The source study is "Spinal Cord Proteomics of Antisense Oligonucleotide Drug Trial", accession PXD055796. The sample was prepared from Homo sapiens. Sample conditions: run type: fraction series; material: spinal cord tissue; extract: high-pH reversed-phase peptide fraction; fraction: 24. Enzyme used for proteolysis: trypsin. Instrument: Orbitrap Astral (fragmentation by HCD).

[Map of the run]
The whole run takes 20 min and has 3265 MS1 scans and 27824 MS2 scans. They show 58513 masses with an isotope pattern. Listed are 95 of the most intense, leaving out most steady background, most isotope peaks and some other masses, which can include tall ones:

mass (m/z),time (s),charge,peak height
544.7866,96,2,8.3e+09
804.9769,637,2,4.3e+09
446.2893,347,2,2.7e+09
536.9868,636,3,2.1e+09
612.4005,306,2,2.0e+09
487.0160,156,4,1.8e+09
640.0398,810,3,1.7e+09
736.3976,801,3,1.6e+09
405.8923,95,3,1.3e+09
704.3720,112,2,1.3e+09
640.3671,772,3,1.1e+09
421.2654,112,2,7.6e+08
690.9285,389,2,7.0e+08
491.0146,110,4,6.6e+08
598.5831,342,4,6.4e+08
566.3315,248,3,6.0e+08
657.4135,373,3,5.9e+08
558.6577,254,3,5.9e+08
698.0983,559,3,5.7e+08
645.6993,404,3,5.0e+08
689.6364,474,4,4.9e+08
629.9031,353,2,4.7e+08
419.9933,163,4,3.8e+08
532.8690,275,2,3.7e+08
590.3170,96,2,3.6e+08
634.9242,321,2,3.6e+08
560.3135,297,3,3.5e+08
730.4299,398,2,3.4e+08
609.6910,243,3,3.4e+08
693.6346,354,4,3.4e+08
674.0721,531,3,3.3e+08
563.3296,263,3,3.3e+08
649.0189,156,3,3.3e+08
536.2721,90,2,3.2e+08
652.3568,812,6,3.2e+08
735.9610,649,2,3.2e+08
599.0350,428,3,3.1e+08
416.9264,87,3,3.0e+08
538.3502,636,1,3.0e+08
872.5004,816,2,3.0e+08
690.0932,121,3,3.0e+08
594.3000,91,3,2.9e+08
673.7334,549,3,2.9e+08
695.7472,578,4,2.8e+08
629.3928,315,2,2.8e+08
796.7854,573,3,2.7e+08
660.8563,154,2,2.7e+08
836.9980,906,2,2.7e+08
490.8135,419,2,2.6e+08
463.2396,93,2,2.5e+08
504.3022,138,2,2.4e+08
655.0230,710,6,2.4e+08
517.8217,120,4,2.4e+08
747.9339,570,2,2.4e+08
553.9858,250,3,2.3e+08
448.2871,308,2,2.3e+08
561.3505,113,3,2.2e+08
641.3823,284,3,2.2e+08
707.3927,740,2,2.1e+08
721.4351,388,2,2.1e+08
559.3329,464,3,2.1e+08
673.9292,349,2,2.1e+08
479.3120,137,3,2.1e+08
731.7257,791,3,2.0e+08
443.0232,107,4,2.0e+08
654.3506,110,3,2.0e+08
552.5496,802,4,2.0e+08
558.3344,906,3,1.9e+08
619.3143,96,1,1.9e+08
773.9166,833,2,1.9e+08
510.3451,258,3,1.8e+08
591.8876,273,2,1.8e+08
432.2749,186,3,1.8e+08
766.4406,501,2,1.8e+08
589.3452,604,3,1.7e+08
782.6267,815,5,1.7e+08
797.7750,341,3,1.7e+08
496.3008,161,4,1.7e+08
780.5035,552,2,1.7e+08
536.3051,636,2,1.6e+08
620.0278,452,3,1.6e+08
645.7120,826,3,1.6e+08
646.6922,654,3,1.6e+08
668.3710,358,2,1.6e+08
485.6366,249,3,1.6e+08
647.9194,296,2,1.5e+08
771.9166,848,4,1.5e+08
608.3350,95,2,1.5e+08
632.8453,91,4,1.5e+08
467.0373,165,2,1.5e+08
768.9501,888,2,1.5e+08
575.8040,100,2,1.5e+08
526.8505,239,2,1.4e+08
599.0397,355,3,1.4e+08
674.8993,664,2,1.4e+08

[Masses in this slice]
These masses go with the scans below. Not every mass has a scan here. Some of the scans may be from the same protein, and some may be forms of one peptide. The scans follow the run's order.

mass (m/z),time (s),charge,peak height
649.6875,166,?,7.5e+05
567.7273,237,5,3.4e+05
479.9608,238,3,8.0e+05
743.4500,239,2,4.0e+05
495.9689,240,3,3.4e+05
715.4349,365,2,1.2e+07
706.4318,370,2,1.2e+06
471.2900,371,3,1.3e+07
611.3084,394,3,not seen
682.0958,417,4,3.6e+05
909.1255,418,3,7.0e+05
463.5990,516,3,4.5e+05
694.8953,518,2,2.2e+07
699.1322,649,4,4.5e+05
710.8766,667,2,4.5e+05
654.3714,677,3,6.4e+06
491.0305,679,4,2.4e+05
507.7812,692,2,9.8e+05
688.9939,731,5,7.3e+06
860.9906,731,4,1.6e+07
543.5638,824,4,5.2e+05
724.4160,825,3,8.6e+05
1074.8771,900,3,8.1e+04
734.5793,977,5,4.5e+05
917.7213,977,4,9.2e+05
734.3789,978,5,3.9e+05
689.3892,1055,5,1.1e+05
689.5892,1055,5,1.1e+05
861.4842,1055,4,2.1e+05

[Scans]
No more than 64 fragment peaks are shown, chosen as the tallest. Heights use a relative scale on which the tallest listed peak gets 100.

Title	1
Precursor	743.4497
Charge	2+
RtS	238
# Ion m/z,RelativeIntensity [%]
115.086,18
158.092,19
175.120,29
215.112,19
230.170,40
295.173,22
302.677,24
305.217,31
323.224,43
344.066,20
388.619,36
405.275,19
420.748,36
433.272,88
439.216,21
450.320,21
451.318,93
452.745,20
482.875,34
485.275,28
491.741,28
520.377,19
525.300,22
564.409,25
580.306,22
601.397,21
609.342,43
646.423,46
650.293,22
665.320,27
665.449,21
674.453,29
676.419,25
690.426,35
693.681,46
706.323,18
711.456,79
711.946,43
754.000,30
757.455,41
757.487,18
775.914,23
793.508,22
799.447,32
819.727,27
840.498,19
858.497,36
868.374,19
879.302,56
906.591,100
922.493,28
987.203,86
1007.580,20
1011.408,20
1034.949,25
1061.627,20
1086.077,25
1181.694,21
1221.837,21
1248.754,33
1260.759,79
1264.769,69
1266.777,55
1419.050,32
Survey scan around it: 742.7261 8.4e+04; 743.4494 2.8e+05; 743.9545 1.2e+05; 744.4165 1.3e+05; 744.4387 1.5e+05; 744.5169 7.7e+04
Sequence: [TMTpro]-QM[Oxidation]LQTLK[TMTpro]
Estimated probability: 99%
Peaks accounted for: y1 = 451.318, y3 = 665.449, y4 = 793.508, y5 = 906.591, b1 = 433.272, b2 = 580.306, b5 = 922.493, b4-CH4SO = 757.455, b5-CH4SO = 858.497, a1 = 405.275

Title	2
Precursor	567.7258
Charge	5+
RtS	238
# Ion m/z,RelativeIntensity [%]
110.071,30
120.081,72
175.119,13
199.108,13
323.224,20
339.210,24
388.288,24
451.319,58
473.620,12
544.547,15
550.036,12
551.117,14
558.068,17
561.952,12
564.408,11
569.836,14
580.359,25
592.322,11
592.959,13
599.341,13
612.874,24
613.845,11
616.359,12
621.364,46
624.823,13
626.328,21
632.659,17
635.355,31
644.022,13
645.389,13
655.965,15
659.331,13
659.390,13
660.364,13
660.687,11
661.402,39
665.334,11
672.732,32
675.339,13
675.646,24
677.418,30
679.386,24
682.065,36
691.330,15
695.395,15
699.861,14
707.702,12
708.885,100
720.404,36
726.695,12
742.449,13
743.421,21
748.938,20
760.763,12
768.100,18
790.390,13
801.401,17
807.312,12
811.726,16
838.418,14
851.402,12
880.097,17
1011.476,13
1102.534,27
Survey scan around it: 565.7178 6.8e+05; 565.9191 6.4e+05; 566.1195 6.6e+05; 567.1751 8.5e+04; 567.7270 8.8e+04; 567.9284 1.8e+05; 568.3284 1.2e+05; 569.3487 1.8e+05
Sequence: [TMTpro]-HTQIRPTMFPPK[TMTpro]DPEK[TMTpro]
Estimated probability: 98%
Peaks accounted for: y1 = 451.319, y2 = 580.359, y3 = 677.418, y3++ = 339.210, y5++ = 612.874, y6++ = 661.402, y7+++ = 473.620, b7++ = 569.836, b8++ = 635.355, b9++ = 708.885, int(PK[TMTpro]D) = 645.389, imm(H) = 110.071, imm(F) = 120.081

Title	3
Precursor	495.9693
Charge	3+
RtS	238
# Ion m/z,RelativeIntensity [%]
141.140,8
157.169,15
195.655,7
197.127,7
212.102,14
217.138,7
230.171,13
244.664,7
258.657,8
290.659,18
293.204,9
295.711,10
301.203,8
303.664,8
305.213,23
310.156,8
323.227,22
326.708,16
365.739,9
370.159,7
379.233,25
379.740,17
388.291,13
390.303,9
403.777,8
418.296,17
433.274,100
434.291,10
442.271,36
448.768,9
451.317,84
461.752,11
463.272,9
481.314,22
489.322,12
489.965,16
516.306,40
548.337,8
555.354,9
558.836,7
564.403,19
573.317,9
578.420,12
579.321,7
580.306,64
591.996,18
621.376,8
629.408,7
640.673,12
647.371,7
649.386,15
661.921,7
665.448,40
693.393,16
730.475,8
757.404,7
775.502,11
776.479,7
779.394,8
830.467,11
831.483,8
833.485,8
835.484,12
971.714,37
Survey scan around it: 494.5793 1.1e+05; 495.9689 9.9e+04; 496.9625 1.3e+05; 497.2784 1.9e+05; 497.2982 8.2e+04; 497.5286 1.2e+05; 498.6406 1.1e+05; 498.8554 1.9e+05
Same neutral mass as scan 1, in a different charge state and at about the same time. The peaks in common include scan 1's b1, b2, y1 and y3.
Sequence: [TMTpro]-QM[Oxidation]LQTLK[TMTpro]
Estimated probability: 99%
Peaks accounted for: y1 = 451.317, y2 = 564.403, y3 = 665.448, b1 = 433.274, b2 = 580.306, b3 = 693.393, y1-NH3 = 434.291, y4-H2O = 775.502, y4-NH3 = 776.479, b2-CH4SO = 516.306, parent-H2O+++ = 489.965, whole tag = 305.213

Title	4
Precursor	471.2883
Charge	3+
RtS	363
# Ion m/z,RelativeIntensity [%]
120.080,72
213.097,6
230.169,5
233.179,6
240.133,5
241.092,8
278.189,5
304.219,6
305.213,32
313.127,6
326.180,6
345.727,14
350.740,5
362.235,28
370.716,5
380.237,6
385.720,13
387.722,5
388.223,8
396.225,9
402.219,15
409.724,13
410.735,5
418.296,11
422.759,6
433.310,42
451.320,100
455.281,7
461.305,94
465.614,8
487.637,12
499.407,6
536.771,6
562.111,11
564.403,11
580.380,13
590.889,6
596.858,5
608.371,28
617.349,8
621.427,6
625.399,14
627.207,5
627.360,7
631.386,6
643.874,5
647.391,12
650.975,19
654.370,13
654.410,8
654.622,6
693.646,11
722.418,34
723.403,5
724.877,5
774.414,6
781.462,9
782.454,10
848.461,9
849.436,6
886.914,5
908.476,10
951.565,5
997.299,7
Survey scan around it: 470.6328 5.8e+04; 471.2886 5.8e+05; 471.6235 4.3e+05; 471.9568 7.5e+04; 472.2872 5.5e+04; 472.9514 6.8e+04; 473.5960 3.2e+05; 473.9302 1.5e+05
Sequence: [TMTpro]-GVFNS[Dehydrated]GLK[TMTpro]
Estimated probability: 90%
Peaks accounted for: y1 = 451.320, y2 = 564.403, y3 = 621.427, y4++ = 345.727, y6 = 951.565, b1 = 362.235, b2 = 461.305, b3 = 608.371, b4 = 722.418, b6 = 848.461, b5-NH3 = 774.414, a2 = 433.310, a3 = 580.380, parent-NH3+++ = 465.614, int(S[Dehydrated]GL) = 240.133, int(NS[Dehydrated]G) = 241.092, imm(F) = 120.080, whole tag = 305.213

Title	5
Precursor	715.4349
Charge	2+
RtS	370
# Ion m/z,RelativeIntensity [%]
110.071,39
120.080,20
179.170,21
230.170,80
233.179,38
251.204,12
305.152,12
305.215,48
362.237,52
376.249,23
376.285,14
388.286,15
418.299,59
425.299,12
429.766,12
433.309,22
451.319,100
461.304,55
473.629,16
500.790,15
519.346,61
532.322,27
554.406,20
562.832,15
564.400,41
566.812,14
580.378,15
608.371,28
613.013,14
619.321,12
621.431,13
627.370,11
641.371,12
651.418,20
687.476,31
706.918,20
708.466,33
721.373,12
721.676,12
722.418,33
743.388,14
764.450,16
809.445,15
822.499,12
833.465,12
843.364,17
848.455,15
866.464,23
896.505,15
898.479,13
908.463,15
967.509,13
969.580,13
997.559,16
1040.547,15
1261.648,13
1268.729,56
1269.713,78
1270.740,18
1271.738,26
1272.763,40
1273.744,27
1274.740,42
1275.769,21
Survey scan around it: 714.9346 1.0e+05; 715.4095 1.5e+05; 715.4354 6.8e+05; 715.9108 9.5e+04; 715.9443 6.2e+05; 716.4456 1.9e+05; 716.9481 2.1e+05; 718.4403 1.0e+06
Relative to scan 4, this peptide measures about 18.01 Da heavier. Recurring here: scan 4's b1, b2, b3, b4, y1, y2 and y3. Moved by the same mass: that scan's b6 to 866.464, y6 to 969.580.
Sequence: [TMTpro]-GVFNSGLK[TMTpro]
Estimated probability: 99%
Peaks accounted for: y1 = 451.319, y2 = 564.400, y3 = 621.431, y4 = 708.466, y5 = 822.499, y6 = 969.580, b1 = 362.237, b2 = 461.304, b3 = 608.371, b4 = 722.418, b5 = 809.445, b6 = 866.464, b6-H2O = 848.455, a2 = 433.309, a3 = 580.378, parent-NH3++ = 706.918, imm(F) = 120.080, whole tag = 305.215

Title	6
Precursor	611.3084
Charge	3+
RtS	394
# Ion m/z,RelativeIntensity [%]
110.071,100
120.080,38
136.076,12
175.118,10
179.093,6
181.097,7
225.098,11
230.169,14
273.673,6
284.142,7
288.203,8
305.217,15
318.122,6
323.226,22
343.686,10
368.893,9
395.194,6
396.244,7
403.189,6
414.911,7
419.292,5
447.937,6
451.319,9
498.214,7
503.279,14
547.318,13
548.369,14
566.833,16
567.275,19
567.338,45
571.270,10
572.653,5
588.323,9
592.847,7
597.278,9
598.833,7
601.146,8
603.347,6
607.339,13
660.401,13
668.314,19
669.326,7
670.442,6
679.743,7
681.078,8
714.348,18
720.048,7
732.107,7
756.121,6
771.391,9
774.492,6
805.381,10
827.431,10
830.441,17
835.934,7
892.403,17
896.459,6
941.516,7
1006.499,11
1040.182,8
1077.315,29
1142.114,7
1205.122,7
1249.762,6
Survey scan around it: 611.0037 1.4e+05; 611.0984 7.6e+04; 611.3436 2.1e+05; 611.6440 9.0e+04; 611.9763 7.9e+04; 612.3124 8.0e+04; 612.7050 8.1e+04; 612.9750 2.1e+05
Sequence: [TMTpro]-M[Oxidation]DFILSHAVYC[Carbamidomethyl]R
Estimated probability: 99%
Peaks accounted for: y1 = 175.118, y3 = 498.214, y4 = 597.278, y5 = 668.314, y6 = 805.381, y6++ = 403.189, y7 = 892.403, b2 = 567.275, b3 = 714.348, b4 = 827.431, y2-NH3 = 318.122, b2-CH4SO = 503.279, imm(H) = 110.071, imm(F) = 120.080, imm(Y) = 136.076

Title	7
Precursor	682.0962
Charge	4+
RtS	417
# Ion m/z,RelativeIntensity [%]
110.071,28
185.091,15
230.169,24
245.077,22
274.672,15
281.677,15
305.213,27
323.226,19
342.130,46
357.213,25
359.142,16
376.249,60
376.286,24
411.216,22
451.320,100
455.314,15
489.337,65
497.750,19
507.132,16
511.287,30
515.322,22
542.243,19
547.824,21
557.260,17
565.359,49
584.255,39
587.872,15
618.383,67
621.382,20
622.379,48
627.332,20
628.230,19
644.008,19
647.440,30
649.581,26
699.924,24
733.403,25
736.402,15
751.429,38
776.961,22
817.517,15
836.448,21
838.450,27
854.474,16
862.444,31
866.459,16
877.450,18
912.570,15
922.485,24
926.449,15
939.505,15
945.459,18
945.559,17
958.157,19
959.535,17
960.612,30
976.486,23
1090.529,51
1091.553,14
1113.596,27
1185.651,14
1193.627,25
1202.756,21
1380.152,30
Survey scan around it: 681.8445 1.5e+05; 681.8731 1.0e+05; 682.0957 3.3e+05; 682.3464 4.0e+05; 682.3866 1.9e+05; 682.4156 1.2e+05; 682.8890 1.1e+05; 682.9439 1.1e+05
Sequence: [TMTpro]-AIEDEGGNPDEIEITSEGNK[TMTpro]
Estimated probability: 99%
Peaks accounted for: y1 = 451.320, y2 = 565.359, y3 = 622.379, y4 = 751.429, y5 = 838.450, y6 = 939.505, b1 = 376.249, b2 = 489.337, b3 = 618.383, b4 = 733.403, b5 = 862.444, b7 = 976.486, b8 = 1090.529, y2-NH3++ = 274.672, y5-NH3++ = 411.216, y6-NH3 = 922.485, int(PDE) = 342.130, int(PDEIE) = 584.255, whole tag = 305.213

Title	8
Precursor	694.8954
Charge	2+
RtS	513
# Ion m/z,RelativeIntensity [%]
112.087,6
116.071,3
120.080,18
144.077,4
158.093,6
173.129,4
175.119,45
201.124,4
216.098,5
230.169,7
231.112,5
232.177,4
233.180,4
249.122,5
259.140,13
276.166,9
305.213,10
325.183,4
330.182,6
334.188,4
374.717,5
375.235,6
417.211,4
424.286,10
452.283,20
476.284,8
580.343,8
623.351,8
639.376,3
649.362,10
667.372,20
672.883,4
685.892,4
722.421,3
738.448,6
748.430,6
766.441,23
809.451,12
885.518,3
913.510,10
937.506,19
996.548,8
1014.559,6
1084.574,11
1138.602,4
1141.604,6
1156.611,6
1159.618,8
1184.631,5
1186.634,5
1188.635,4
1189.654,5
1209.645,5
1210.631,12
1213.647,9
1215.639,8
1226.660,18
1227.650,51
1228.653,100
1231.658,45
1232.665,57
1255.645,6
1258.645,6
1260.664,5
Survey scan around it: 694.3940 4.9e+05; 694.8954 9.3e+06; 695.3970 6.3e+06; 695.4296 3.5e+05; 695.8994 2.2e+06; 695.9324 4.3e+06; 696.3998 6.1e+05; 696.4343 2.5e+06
Sequence: [TMTpro]-FQSVFTVTR
Estimated probability: 99%
Peaks accounted for: y1 = 175.119, y2 = 276.166, y3 = 375.235, y4 = 476.284, y5 = 623.351, y6 = 722.421, y7 = 809.451, y8 = 937.506, b1 = 452.283, b2 = 580.343, b3 = 667.372, b4 = 766.441, b5 = 913.510, b6 = 1014.559, y1-NH3 = 158.093, y2-NH3 = 259.140, b3-H2O = 649.362, b4-H2O = 748.430, b6-H2O = 996.548, a1 = 424.286, a3 = 639.376, a4 = 738.448, a5 = 885.518, parent-H2O++ = 685.892, imm(R-NH3) = 112.087, imm(F) = 120.080, whole tag = 305.213

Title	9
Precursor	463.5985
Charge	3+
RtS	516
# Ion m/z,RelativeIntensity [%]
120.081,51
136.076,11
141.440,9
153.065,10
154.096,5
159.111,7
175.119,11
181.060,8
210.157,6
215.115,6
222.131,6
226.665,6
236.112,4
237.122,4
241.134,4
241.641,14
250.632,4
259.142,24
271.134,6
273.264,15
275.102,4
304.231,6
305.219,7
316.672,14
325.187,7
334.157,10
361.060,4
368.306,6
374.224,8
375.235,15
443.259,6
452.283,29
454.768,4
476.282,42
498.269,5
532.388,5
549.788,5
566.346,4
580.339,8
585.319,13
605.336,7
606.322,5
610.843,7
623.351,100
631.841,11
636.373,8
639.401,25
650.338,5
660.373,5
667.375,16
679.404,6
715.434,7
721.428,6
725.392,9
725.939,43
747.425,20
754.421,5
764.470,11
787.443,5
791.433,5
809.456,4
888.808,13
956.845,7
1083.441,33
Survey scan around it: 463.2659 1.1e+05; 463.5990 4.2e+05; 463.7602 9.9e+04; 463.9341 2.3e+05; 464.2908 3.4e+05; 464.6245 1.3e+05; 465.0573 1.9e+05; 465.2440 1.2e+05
The same neutral mass as scan 8, in a different charge state and at about the same time. Recurring here: that scan's b1, b2, b3, y1, y3, y4, y5 and y7.
Sequence: [TMTpro]-FQSVFTVTR
Estimated probability: 99%
Peaks accounted for: y1 = 175.119, y3 = 375.235, y4 = 476.282, y5 = 623.351, y7 = 809.456, b1 = 452.283, b2 = 580.339, b3 = 667.375, y2-NH3 = 259.142, y5-H2O = 605.336, y5-NH3 = 606.322, y7-H2O = 791.433, b3-NH3 = 650.338, imm(F) = 120.081

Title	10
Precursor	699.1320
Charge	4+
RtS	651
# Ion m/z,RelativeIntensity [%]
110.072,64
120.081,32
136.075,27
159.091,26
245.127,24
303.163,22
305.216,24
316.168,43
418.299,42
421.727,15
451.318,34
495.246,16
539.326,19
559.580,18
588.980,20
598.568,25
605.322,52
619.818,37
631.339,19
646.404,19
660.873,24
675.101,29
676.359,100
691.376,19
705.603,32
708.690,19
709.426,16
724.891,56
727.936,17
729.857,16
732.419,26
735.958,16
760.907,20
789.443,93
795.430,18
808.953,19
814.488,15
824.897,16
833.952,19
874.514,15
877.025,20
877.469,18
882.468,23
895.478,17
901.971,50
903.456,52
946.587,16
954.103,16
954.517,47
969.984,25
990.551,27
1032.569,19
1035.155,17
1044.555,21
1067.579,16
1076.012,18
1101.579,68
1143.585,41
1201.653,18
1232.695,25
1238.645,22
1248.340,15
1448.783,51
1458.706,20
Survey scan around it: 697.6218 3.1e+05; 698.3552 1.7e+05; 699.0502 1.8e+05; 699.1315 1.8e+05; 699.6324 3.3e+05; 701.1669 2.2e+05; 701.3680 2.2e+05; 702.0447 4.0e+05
Sequence: unassigned

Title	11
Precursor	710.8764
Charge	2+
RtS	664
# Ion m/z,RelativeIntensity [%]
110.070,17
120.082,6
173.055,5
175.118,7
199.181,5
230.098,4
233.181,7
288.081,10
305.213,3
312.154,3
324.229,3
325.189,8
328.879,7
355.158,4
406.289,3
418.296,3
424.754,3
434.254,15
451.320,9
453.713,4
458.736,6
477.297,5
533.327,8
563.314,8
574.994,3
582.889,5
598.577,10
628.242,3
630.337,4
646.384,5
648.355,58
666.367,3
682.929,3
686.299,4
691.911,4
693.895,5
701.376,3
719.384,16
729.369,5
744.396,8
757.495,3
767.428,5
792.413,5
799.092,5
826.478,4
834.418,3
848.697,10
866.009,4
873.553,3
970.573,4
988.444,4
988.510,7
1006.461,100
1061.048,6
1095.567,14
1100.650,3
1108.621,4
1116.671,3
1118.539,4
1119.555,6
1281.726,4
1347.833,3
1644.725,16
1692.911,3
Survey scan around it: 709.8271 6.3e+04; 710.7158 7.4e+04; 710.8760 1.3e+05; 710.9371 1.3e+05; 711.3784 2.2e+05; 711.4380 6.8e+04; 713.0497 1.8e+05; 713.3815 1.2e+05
Sequence: [TMTpro]-EVDADGDLIAV
Estimated probability: 99%
Peaks accounted for: b1 = 434.254, b2 = 533.327, b3 = 648.355, b4 = 719.384, b5 = 834.418, b7 = 1006.461, b8 = 1119.555, b3-H2O = 630.337, b4-H2O = 701.376, b7-H2O = 988.444, int(DG) = 173.055, int(DGD) = 288.081, whole tag = 305.213

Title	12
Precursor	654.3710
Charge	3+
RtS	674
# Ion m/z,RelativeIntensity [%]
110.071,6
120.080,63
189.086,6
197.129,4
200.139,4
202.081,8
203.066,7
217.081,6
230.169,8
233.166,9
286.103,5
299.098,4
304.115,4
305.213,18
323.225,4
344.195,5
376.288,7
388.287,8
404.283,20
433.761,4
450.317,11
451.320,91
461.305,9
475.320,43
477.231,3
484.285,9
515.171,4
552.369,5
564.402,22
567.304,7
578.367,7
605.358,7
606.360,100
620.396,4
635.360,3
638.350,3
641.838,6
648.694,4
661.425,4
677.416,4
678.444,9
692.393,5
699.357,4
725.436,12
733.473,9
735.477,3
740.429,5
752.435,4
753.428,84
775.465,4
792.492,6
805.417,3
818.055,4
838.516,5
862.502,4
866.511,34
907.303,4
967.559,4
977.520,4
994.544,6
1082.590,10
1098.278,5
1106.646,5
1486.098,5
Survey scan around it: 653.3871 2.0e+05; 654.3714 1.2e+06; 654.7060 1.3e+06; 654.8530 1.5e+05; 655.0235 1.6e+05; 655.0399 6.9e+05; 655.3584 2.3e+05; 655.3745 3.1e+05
Sequence: [TMTpro]-VAMFLTDSNNIK[TMTpro]
Estimated probability: 99%
Peaks accounted for: y1 = 451.320, y2 = 564.402, y3 = 678.444, y4 = 792.492, y6 = 994.544, b1 = 404.283, b2 = 475.320, b3 = 606.360, b4 = 753.428, b5 = 866.511, b6 = 967.559, b7 = 1082.590, y3-NH3 = 661.425, y4-NH3 = 775.465, y5-NH3 = 862.502, y6-NH3 = 977.520, a1 = 376.288, a3 = 578.367, a4 = 725.436, a5 = 838.516, parent-NH3+++ = 648.694, int(TD-CO) = 189.086, int(SN) = 202.081, int(DS) = 203.066, int(TD) = 217.081, int(TDS-H2O) = 286.103, int(TDS) = 304.115, int(FLTD) = 477.231, imm(F) = 120.080, whole tag = 305.213

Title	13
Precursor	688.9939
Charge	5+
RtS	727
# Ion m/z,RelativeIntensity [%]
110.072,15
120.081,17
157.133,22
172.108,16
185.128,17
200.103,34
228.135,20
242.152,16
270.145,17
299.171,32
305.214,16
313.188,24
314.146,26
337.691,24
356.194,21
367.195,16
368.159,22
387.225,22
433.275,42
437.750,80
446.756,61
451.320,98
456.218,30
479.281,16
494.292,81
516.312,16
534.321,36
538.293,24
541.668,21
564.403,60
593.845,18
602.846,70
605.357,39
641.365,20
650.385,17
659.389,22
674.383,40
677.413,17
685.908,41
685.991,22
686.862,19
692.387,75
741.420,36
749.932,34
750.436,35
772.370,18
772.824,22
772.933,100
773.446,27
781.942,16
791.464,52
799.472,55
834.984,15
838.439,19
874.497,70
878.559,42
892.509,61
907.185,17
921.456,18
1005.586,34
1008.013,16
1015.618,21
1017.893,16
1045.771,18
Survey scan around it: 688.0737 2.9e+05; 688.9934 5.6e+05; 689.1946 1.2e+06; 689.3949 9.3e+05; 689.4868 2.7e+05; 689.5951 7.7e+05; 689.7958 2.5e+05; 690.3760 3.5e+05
Sequence: [TMTpro]-QTASVTLQAIAAQNAAVQAVNAHSNILK[TMTpro]
Estimated probability: 99%
Peaks accounted for: y1 = 451.320, y2 = 564.403, y5 = 878.559, y6 = 1015.618, y9++ = 650.385, y10++ = 685.908, y11++ = 749.932, y12++ = 799.472, y13++ = 834.984, b1 = 433.275, b2 = 534.321, b3 = 605.357, b4 = 692.387, b5 = 791.464, b6 = 892.509, b7 = 1005.586, y11-NH3++ = 741.420, b2-H2O = 516.312, b4-H2O = 674.383, b5-H2O = 773.446, b6-H2O = 874.497, int(AI-CO) = 157.133, int(QA-CO) = 172.108, int(AI) = 185.128, int(QA) = 200.103, int(VQ) = 228.135, int(LQ) = 242.152, int(AVQ) = 299.171, int(LQA) = 313.188, int(AQN) = 314.146, int(NAAV) = 356.194, imm(H) = 110.072, whole tag = 305.214, y11++ isotope = 750.436

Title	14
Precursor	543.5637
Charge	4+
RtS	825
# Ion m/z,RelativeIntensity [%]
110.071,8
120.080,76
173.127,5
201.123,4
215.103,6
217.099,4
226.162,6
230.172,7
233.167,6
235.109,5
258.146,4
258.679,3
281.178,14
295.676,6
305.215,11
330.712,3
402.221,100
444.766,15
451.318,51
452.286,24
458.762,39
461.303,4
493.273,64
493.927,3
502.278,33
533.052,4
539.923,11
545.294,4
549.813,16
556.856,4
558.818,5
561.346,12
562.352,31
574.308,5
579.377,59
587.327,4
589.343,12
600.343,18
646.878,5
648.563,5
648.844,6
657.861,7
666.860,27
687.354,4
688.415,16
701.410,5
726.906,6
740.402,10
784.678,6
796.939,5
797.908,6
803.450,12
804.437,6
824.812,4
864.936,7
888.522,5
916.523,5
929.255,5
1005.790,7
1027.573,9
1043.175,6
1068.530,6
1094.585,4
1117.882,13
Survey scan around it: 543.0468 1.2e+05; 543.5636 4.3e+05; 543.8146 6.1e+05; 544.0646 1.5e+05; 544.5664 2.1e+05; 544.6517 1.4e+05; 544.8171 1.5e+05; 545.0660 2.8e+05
Sequence: [TMTpro]-FHVDISLTDFIQK[TMTpro]
Estimated probability: 99%
Peaks accounted for: y1 = 451.318, y1++ = 226.162, y2 = 579.377, b1 = 452.286, b2 = 589.343, b3 = 688.415, b4 = 803.450, b4++ = 402.221, b5 = 916.523, b5++ = 458.762, b6++ = 502.278, b7++ = 558.818, b9++ = 666.860, b10++ = 740.402, b11++ = 796.939, y2-NH3 = 562.352, b6-H2O++ = 493.273, b7-H2O++ = 549.813, b8-H2O++ = 600.343, b9-H2O++ = 657.861, a2 = 561.346, a5 = 888.522, int(IS-CO) = 173.127, int(IS) = 201.123, int(VD) = 215.103, imm(H) = 110.071, imm(F) = 120.080, whole tag = 305.215

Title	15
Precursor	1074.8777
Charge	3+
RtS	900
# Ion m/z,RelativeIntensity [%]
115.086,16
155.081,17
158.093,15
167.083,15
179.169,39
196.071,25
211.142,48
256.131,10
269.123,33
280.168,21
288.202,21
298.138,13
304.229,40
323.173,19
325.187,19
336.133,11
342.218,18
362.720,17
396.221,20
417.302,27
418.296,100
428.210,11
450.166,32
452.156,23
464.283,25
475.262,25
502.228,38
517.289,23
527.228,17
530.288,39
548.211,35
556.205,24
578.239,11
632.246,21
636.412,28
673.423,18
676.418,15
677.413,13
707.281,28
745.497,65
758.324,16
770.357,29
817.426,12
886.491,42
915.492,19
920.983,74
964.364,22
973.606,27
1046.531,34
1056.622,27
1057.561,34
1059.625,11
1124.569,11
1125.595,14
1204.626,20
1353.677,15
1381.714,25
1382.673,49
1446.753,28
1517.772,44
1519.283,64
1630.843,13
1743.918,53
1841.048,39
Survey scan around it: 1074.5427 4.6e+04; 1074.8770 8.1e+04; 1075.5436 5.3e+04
Sequence: [TMTpro]-LPGTSGC[Carbamidomethyl]FPC[Carbamidomethyl]PLNALEEHNFLFQLR at M+1
Estimated probability: 90%
Peaks accounted for: y2 = 288.202, y5 = 676.418, y13 = 1630.843, y14 = 1743.918, y15++ = 920.983, b1 = 418.296, b4 = 673.423, b8 = 1124.569, y1-NH3 = 158.093, y8-NH3 = 1057.561, int(PGT) = 256.131, int(PLN) = 325.187, int(PLNA) = 396.221, int(SGC[Carbamidomethyl]F) = 452.156

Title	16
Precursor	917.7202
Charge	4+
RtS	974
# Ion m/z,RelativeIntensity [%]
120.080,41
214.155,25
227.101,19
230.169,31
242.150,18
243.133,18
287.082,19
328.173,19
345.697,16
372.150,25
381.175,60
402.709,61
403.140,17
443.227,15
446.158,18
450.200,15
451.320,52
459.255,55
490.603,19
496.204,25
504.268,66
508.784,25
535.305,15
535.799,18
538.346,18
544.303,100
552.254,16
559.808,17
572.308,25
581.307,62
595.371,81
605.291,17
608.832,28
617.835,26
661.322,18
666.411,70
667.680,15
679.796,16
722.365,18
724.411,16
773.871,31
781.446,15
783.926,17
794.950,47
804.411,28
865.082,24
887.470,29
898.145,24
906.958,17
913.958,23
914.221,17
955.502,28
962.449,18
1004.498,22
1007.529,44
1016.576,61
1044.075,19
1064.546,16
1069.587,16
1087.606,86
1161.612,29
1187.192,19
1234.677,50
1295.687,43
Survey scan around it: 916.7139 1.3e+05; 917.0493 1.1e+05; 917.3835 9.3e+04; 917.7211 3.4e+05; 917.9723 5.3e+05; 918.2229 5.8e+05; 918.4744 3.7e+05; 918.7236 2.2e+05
Sequence: [TMTpro]-QQQDLVAFLQLVGC[Carbamidomethyl]SLQGGC[Carbamidomethyl]PGPEDAGSK[TMTpro]
Estimated probability: 99%
Peaks accounted for: y1 = 451.320, y2 = 538.346, y3 = 595.371, y4 = 666.411, y5 = 781.446, y7 = 1007.529, y7++ = 504.268, y8 = 1064.546, y9 = 1161.612, y9++ = 581.307, y10++ = 661.322, y16++ = 962.449, b4 = 804.411, b6 = 1016.576, b7 = 1087.606, b8 = 1234.677, y9-H2O++ = 572.308, y13-NH3++ = 773.871, b2-NH3 = 544.303, b7-H2O = 1069.587, int(LQ-CO) = 214.155, int(PE) = 227.101, int(LQ) = 242.150, int(QQD) = 372.150, int(PGPE) = 381.175, int(QGGC[Carbamidomethyl]) = 403.140, int(PGPED) = 496.204, imm(F) = 120.080

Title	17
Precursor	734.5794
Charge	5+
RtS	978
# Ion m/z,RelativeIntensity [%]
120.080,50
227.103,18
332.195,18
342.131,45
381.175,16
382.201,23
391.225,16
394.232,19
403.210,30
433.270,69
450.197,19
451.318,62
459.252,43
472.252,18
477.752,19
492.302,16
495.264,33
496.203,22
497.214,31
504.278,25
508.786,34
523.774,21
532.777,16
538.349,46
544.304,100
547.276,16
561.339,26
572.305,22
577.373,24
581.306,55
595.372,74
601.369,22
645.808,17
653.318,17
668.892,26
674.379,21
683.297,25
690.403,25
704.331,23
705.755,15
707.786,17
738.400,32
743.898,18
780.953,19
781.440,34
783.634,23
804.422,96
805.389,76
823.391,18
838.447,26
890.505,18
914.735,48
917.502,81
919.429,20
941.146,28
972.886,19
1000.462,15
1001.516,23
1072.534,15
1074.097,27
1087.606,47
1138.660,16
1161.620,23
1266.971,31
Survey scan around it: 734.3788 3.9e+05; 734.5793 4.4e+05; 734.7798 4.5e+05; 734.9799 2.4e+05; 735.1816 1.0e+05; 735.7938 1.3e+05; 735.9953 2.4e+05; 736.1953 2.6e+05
Sequence: [TMTpro]-QQQDLVAFLQLVGC[Carbamidomethyl]SLQGGC[Carbamidomethyl]PGPEDAGSK[TMTpro] at M+1
Estimated probability: 90%
Peaks accounted for: y1 = 451.318, y2 = 538.349, y3 = 595.372, y5 = 781.440, y5++ = 391.225, y7++ = 504.278, y8++ = 532.777, y9 = 1161.620, y9++ = 581.306, b1 = 433.270, b2 = 561.339, b4 = 804.422, b5 = 917.502, b7 = 1087.606, y3-H2O = 577.373, y7-H2O++ = 495.264, y8-H2O++ = 523.774, y9-H2O++ = 572.305, b2-NH3 = 544.304, int(PE) = 227.103, int(AFL) = 332.195, int(PED) = 342.131, int(PGPE) = 381.175, int(PGPED) = 496.203, imm(F) = 120.080

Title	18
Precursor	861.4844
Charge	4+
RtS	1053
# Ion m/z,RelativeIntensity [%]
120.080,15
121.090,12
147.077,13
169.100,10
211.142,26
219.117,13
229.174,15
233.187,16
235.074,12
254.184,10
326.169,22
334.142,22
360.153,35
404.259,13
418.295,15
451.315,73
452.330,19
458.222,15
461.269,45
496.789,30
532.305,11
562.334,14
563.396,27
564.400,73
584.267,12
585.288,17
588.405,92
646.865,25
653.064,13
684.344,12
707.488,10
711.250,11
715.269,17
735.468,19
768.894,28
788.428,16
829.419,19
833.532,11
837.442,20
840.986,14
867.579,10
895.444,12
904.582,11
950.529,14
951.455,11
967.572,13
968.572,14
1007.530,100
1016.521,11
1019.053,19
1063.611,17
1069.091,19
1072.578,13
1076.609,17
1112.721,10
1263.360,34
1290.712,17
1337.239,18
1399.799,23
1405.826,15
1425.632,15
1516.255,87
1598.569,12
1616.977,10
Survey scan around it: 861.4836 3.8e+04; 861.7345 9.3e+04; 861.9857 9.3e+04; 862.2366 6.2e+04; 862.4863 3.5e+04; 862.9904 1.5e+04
Sequence: [TMTpro]-IVAFADAAVEPIDFPIAPVYAASM[Oxidation]VLK[TMTpro]
Estimated probability: 90%
Peaks accounted for: y1 = 451.315, y2 = 564.400, y6 = 968.572, y17++ = 1076.609, b1 = 418.295, b3 = 588.405, b4 = 735.468, b8 = 1063.611, y5-CH4SO = 833.532, y11-CH4SO = 1405.826, y16-H2O++ = 1019.053, int(VEP) = 326.169, int(SM[Oxidation]V) = 334.142, int(DFP) = 360.153, imm(F) = 120.080

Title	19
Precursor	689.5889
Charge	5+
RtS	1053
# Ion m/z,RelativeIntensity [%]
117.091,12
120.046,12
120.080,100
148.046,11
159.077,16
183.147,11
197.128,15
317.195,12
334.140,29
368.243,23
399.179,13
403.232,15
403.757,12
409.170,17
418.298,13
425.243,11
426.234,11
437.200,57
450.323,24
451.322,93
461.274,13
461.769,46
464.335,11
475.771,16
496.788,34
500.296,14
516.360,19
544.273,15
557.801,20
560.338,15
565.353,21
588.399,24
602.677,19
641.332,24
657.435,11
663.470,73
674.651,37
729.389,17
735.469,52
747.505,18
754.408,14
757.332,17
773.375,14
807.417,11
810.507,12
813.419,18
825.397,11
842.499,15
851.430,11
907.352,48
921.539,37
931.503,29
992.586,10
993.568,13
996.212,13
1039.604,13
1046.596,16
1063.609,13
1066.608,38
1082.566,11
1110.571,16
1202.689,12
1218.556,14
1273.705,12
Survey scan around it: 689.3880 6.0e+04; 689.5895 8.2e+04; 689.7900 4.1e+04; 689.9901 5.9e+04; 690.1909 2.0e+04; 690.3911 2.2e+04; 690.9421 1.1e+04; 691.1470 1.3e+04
Sequence: [TMTpro]-IVAFADAAVEPIDFPIAPVYAASM[Oxidation]VLK[TMTpro] at M+1
Estimated probability: 90%
Peaks accounted for: y1 = 451.322, y3 = 663.470, y4 = 810.507, y7 = 1039.604, y8 = 1202.689, b1 = 418.298, b3 = 588.399, b4 = 735.469, b6 = 921.539, b7 = 992.586, b8 = 1063.609, b10-H2O = 1273.705, int(FAD) = 334.140, imm(F) = 120.080

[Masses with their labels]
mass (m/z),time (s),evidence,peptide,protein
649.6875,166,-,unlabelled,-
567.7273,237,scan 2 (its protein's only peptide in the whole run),[TMTpro]-HTQIRPTMFPPK[TMTpro]DPEK[TMTpro],NSUN2 (rests on one peptide)
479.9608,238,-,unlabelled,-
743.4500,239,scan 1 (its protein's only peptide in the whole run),[TMTpro]-QM[Oxidation]LQTLK[TMTpro],FSD1L (rests on one peptide)
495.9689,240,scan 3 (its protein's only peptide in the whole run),[TMTpro]-QM[Oxidation]LQTLK[TMTpro],FSD1L (rests on one peptide)
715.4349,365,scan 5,[TMTpro]-GVFNSGLK[TMTpro],SUCLG2
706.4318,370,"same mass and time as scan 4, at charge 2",[TMTpro]-GVFNS[Dehydrated]GLK[TMTpro],SUCLG2
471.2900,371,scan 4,[TMTpro]-GVFNS[Dehydrated]GLK[TMTpro],SUCLG2
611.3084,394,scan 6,[TMTpro]-M[Oxidation]DFILSHAVYC[Carbamidomethyl]R,UGGT1
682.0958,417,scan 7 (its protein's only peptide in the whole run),[TMTpro]-AIEDEGGNPDEIEITSEGNK[TMTpro],SAFB (rests on one peptide)
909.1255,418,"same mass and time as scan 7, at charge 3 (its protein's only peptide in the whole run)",[TMTpro]-AIEDEGGNPDEIEITSEGNK[TMTpro],SAFB (rests on one peptide)
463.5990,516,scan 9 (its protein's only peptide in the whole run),[TMTpro]-FQSVFTVTR,C1QC (rests on one peptide)
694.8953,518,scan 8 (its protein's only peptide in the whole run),[TMTpro]-FQSVFTVTR,C1QC (rests on one peptide)
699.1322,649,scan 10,unlabelled,-
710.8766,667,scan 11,[TMTpro]-EVDADGDLIAV,GSDME
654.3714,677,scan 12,[TMTpro]-VAMFLTDSNNIK[TMTpro],KARS1
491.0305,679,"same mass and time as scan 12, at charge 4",[TMTpro]-VAMFLTDSNNIK[TMTpro],KARS1
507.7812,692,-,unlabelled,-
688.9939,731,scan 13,[TMTpro]-QTASVTLQAIAAQNAAVQAVNAHSNILK[TMTpro],IMMT
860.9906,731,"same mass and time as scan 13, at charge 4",[TMTpro]-QTASVTLQAIAAQNAAVQAVNAHSNILK[TMTpro],IMMT
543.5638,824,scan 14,[TMTpro]-FHVDISLTDFIQK[TMTpro],KARS1
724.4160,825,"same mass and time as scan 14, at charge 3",[TMTpro]-FHVDISLTDFIQK[TMTpro],KARS1
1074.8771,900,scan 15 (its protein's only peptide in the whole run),[TMTpro]-LPGTSGC[Carbamidomethyl]FPC[Carbamidomethyl]PLNALEEHNFLFQLR at M+1,TRAPPC14 (rests on one peptide)
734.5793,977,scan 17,[TMTpro]-QQQDLVAFLQLVGC[Carbamidomethyl]SLQGGC[Carbamidomethyl]PGPEDAGSK[TMTpro] at M+1,GSDME
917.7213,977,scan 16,[TMTpro]-QQQDLVAFLQLVGC[Carbamidomethyl]SLQGGC[Carbamidomethyl]PGPEDAGSK[TMTpro],GSDME
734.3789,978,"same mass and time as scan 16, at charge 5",[TMTpro]-QQQDLVAFLQLVGC[Carbamidomethyl]SLQGGC[Carbamidomethyl]PGPEDAGSK[TMTpro],GSDME
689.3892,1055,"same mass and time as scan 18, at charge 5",[TMTpro]-IVAFADAAVEPIDFPIAPVYAASM[Oxidation]VLK[TMTpro],ACAT1
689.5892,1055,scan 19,[TMTpro]-IVAFADAAVEPIDFPIAPVYAASM[Oxidation]VLK[TMTpro] at M+1,ACAT1
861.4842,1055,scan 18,[TMTpro]-IVAFADAAVEPIDFPIAPVYAASM[Oxidation]VLK[TMTpro],ACAT1

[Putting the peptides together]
- Scans 11, 16 and 17: 2 peptides of Gasdermin-E (GSDME, O60443). These scans cover residues 12-22 and 352-380 of its 496 residues.
- Scans 12 and 14: 2 peptides of Lysine--tRNA ligase (KARS1, Q15046). These scans cover residues 99-111 and 554-565 of its 597 residues.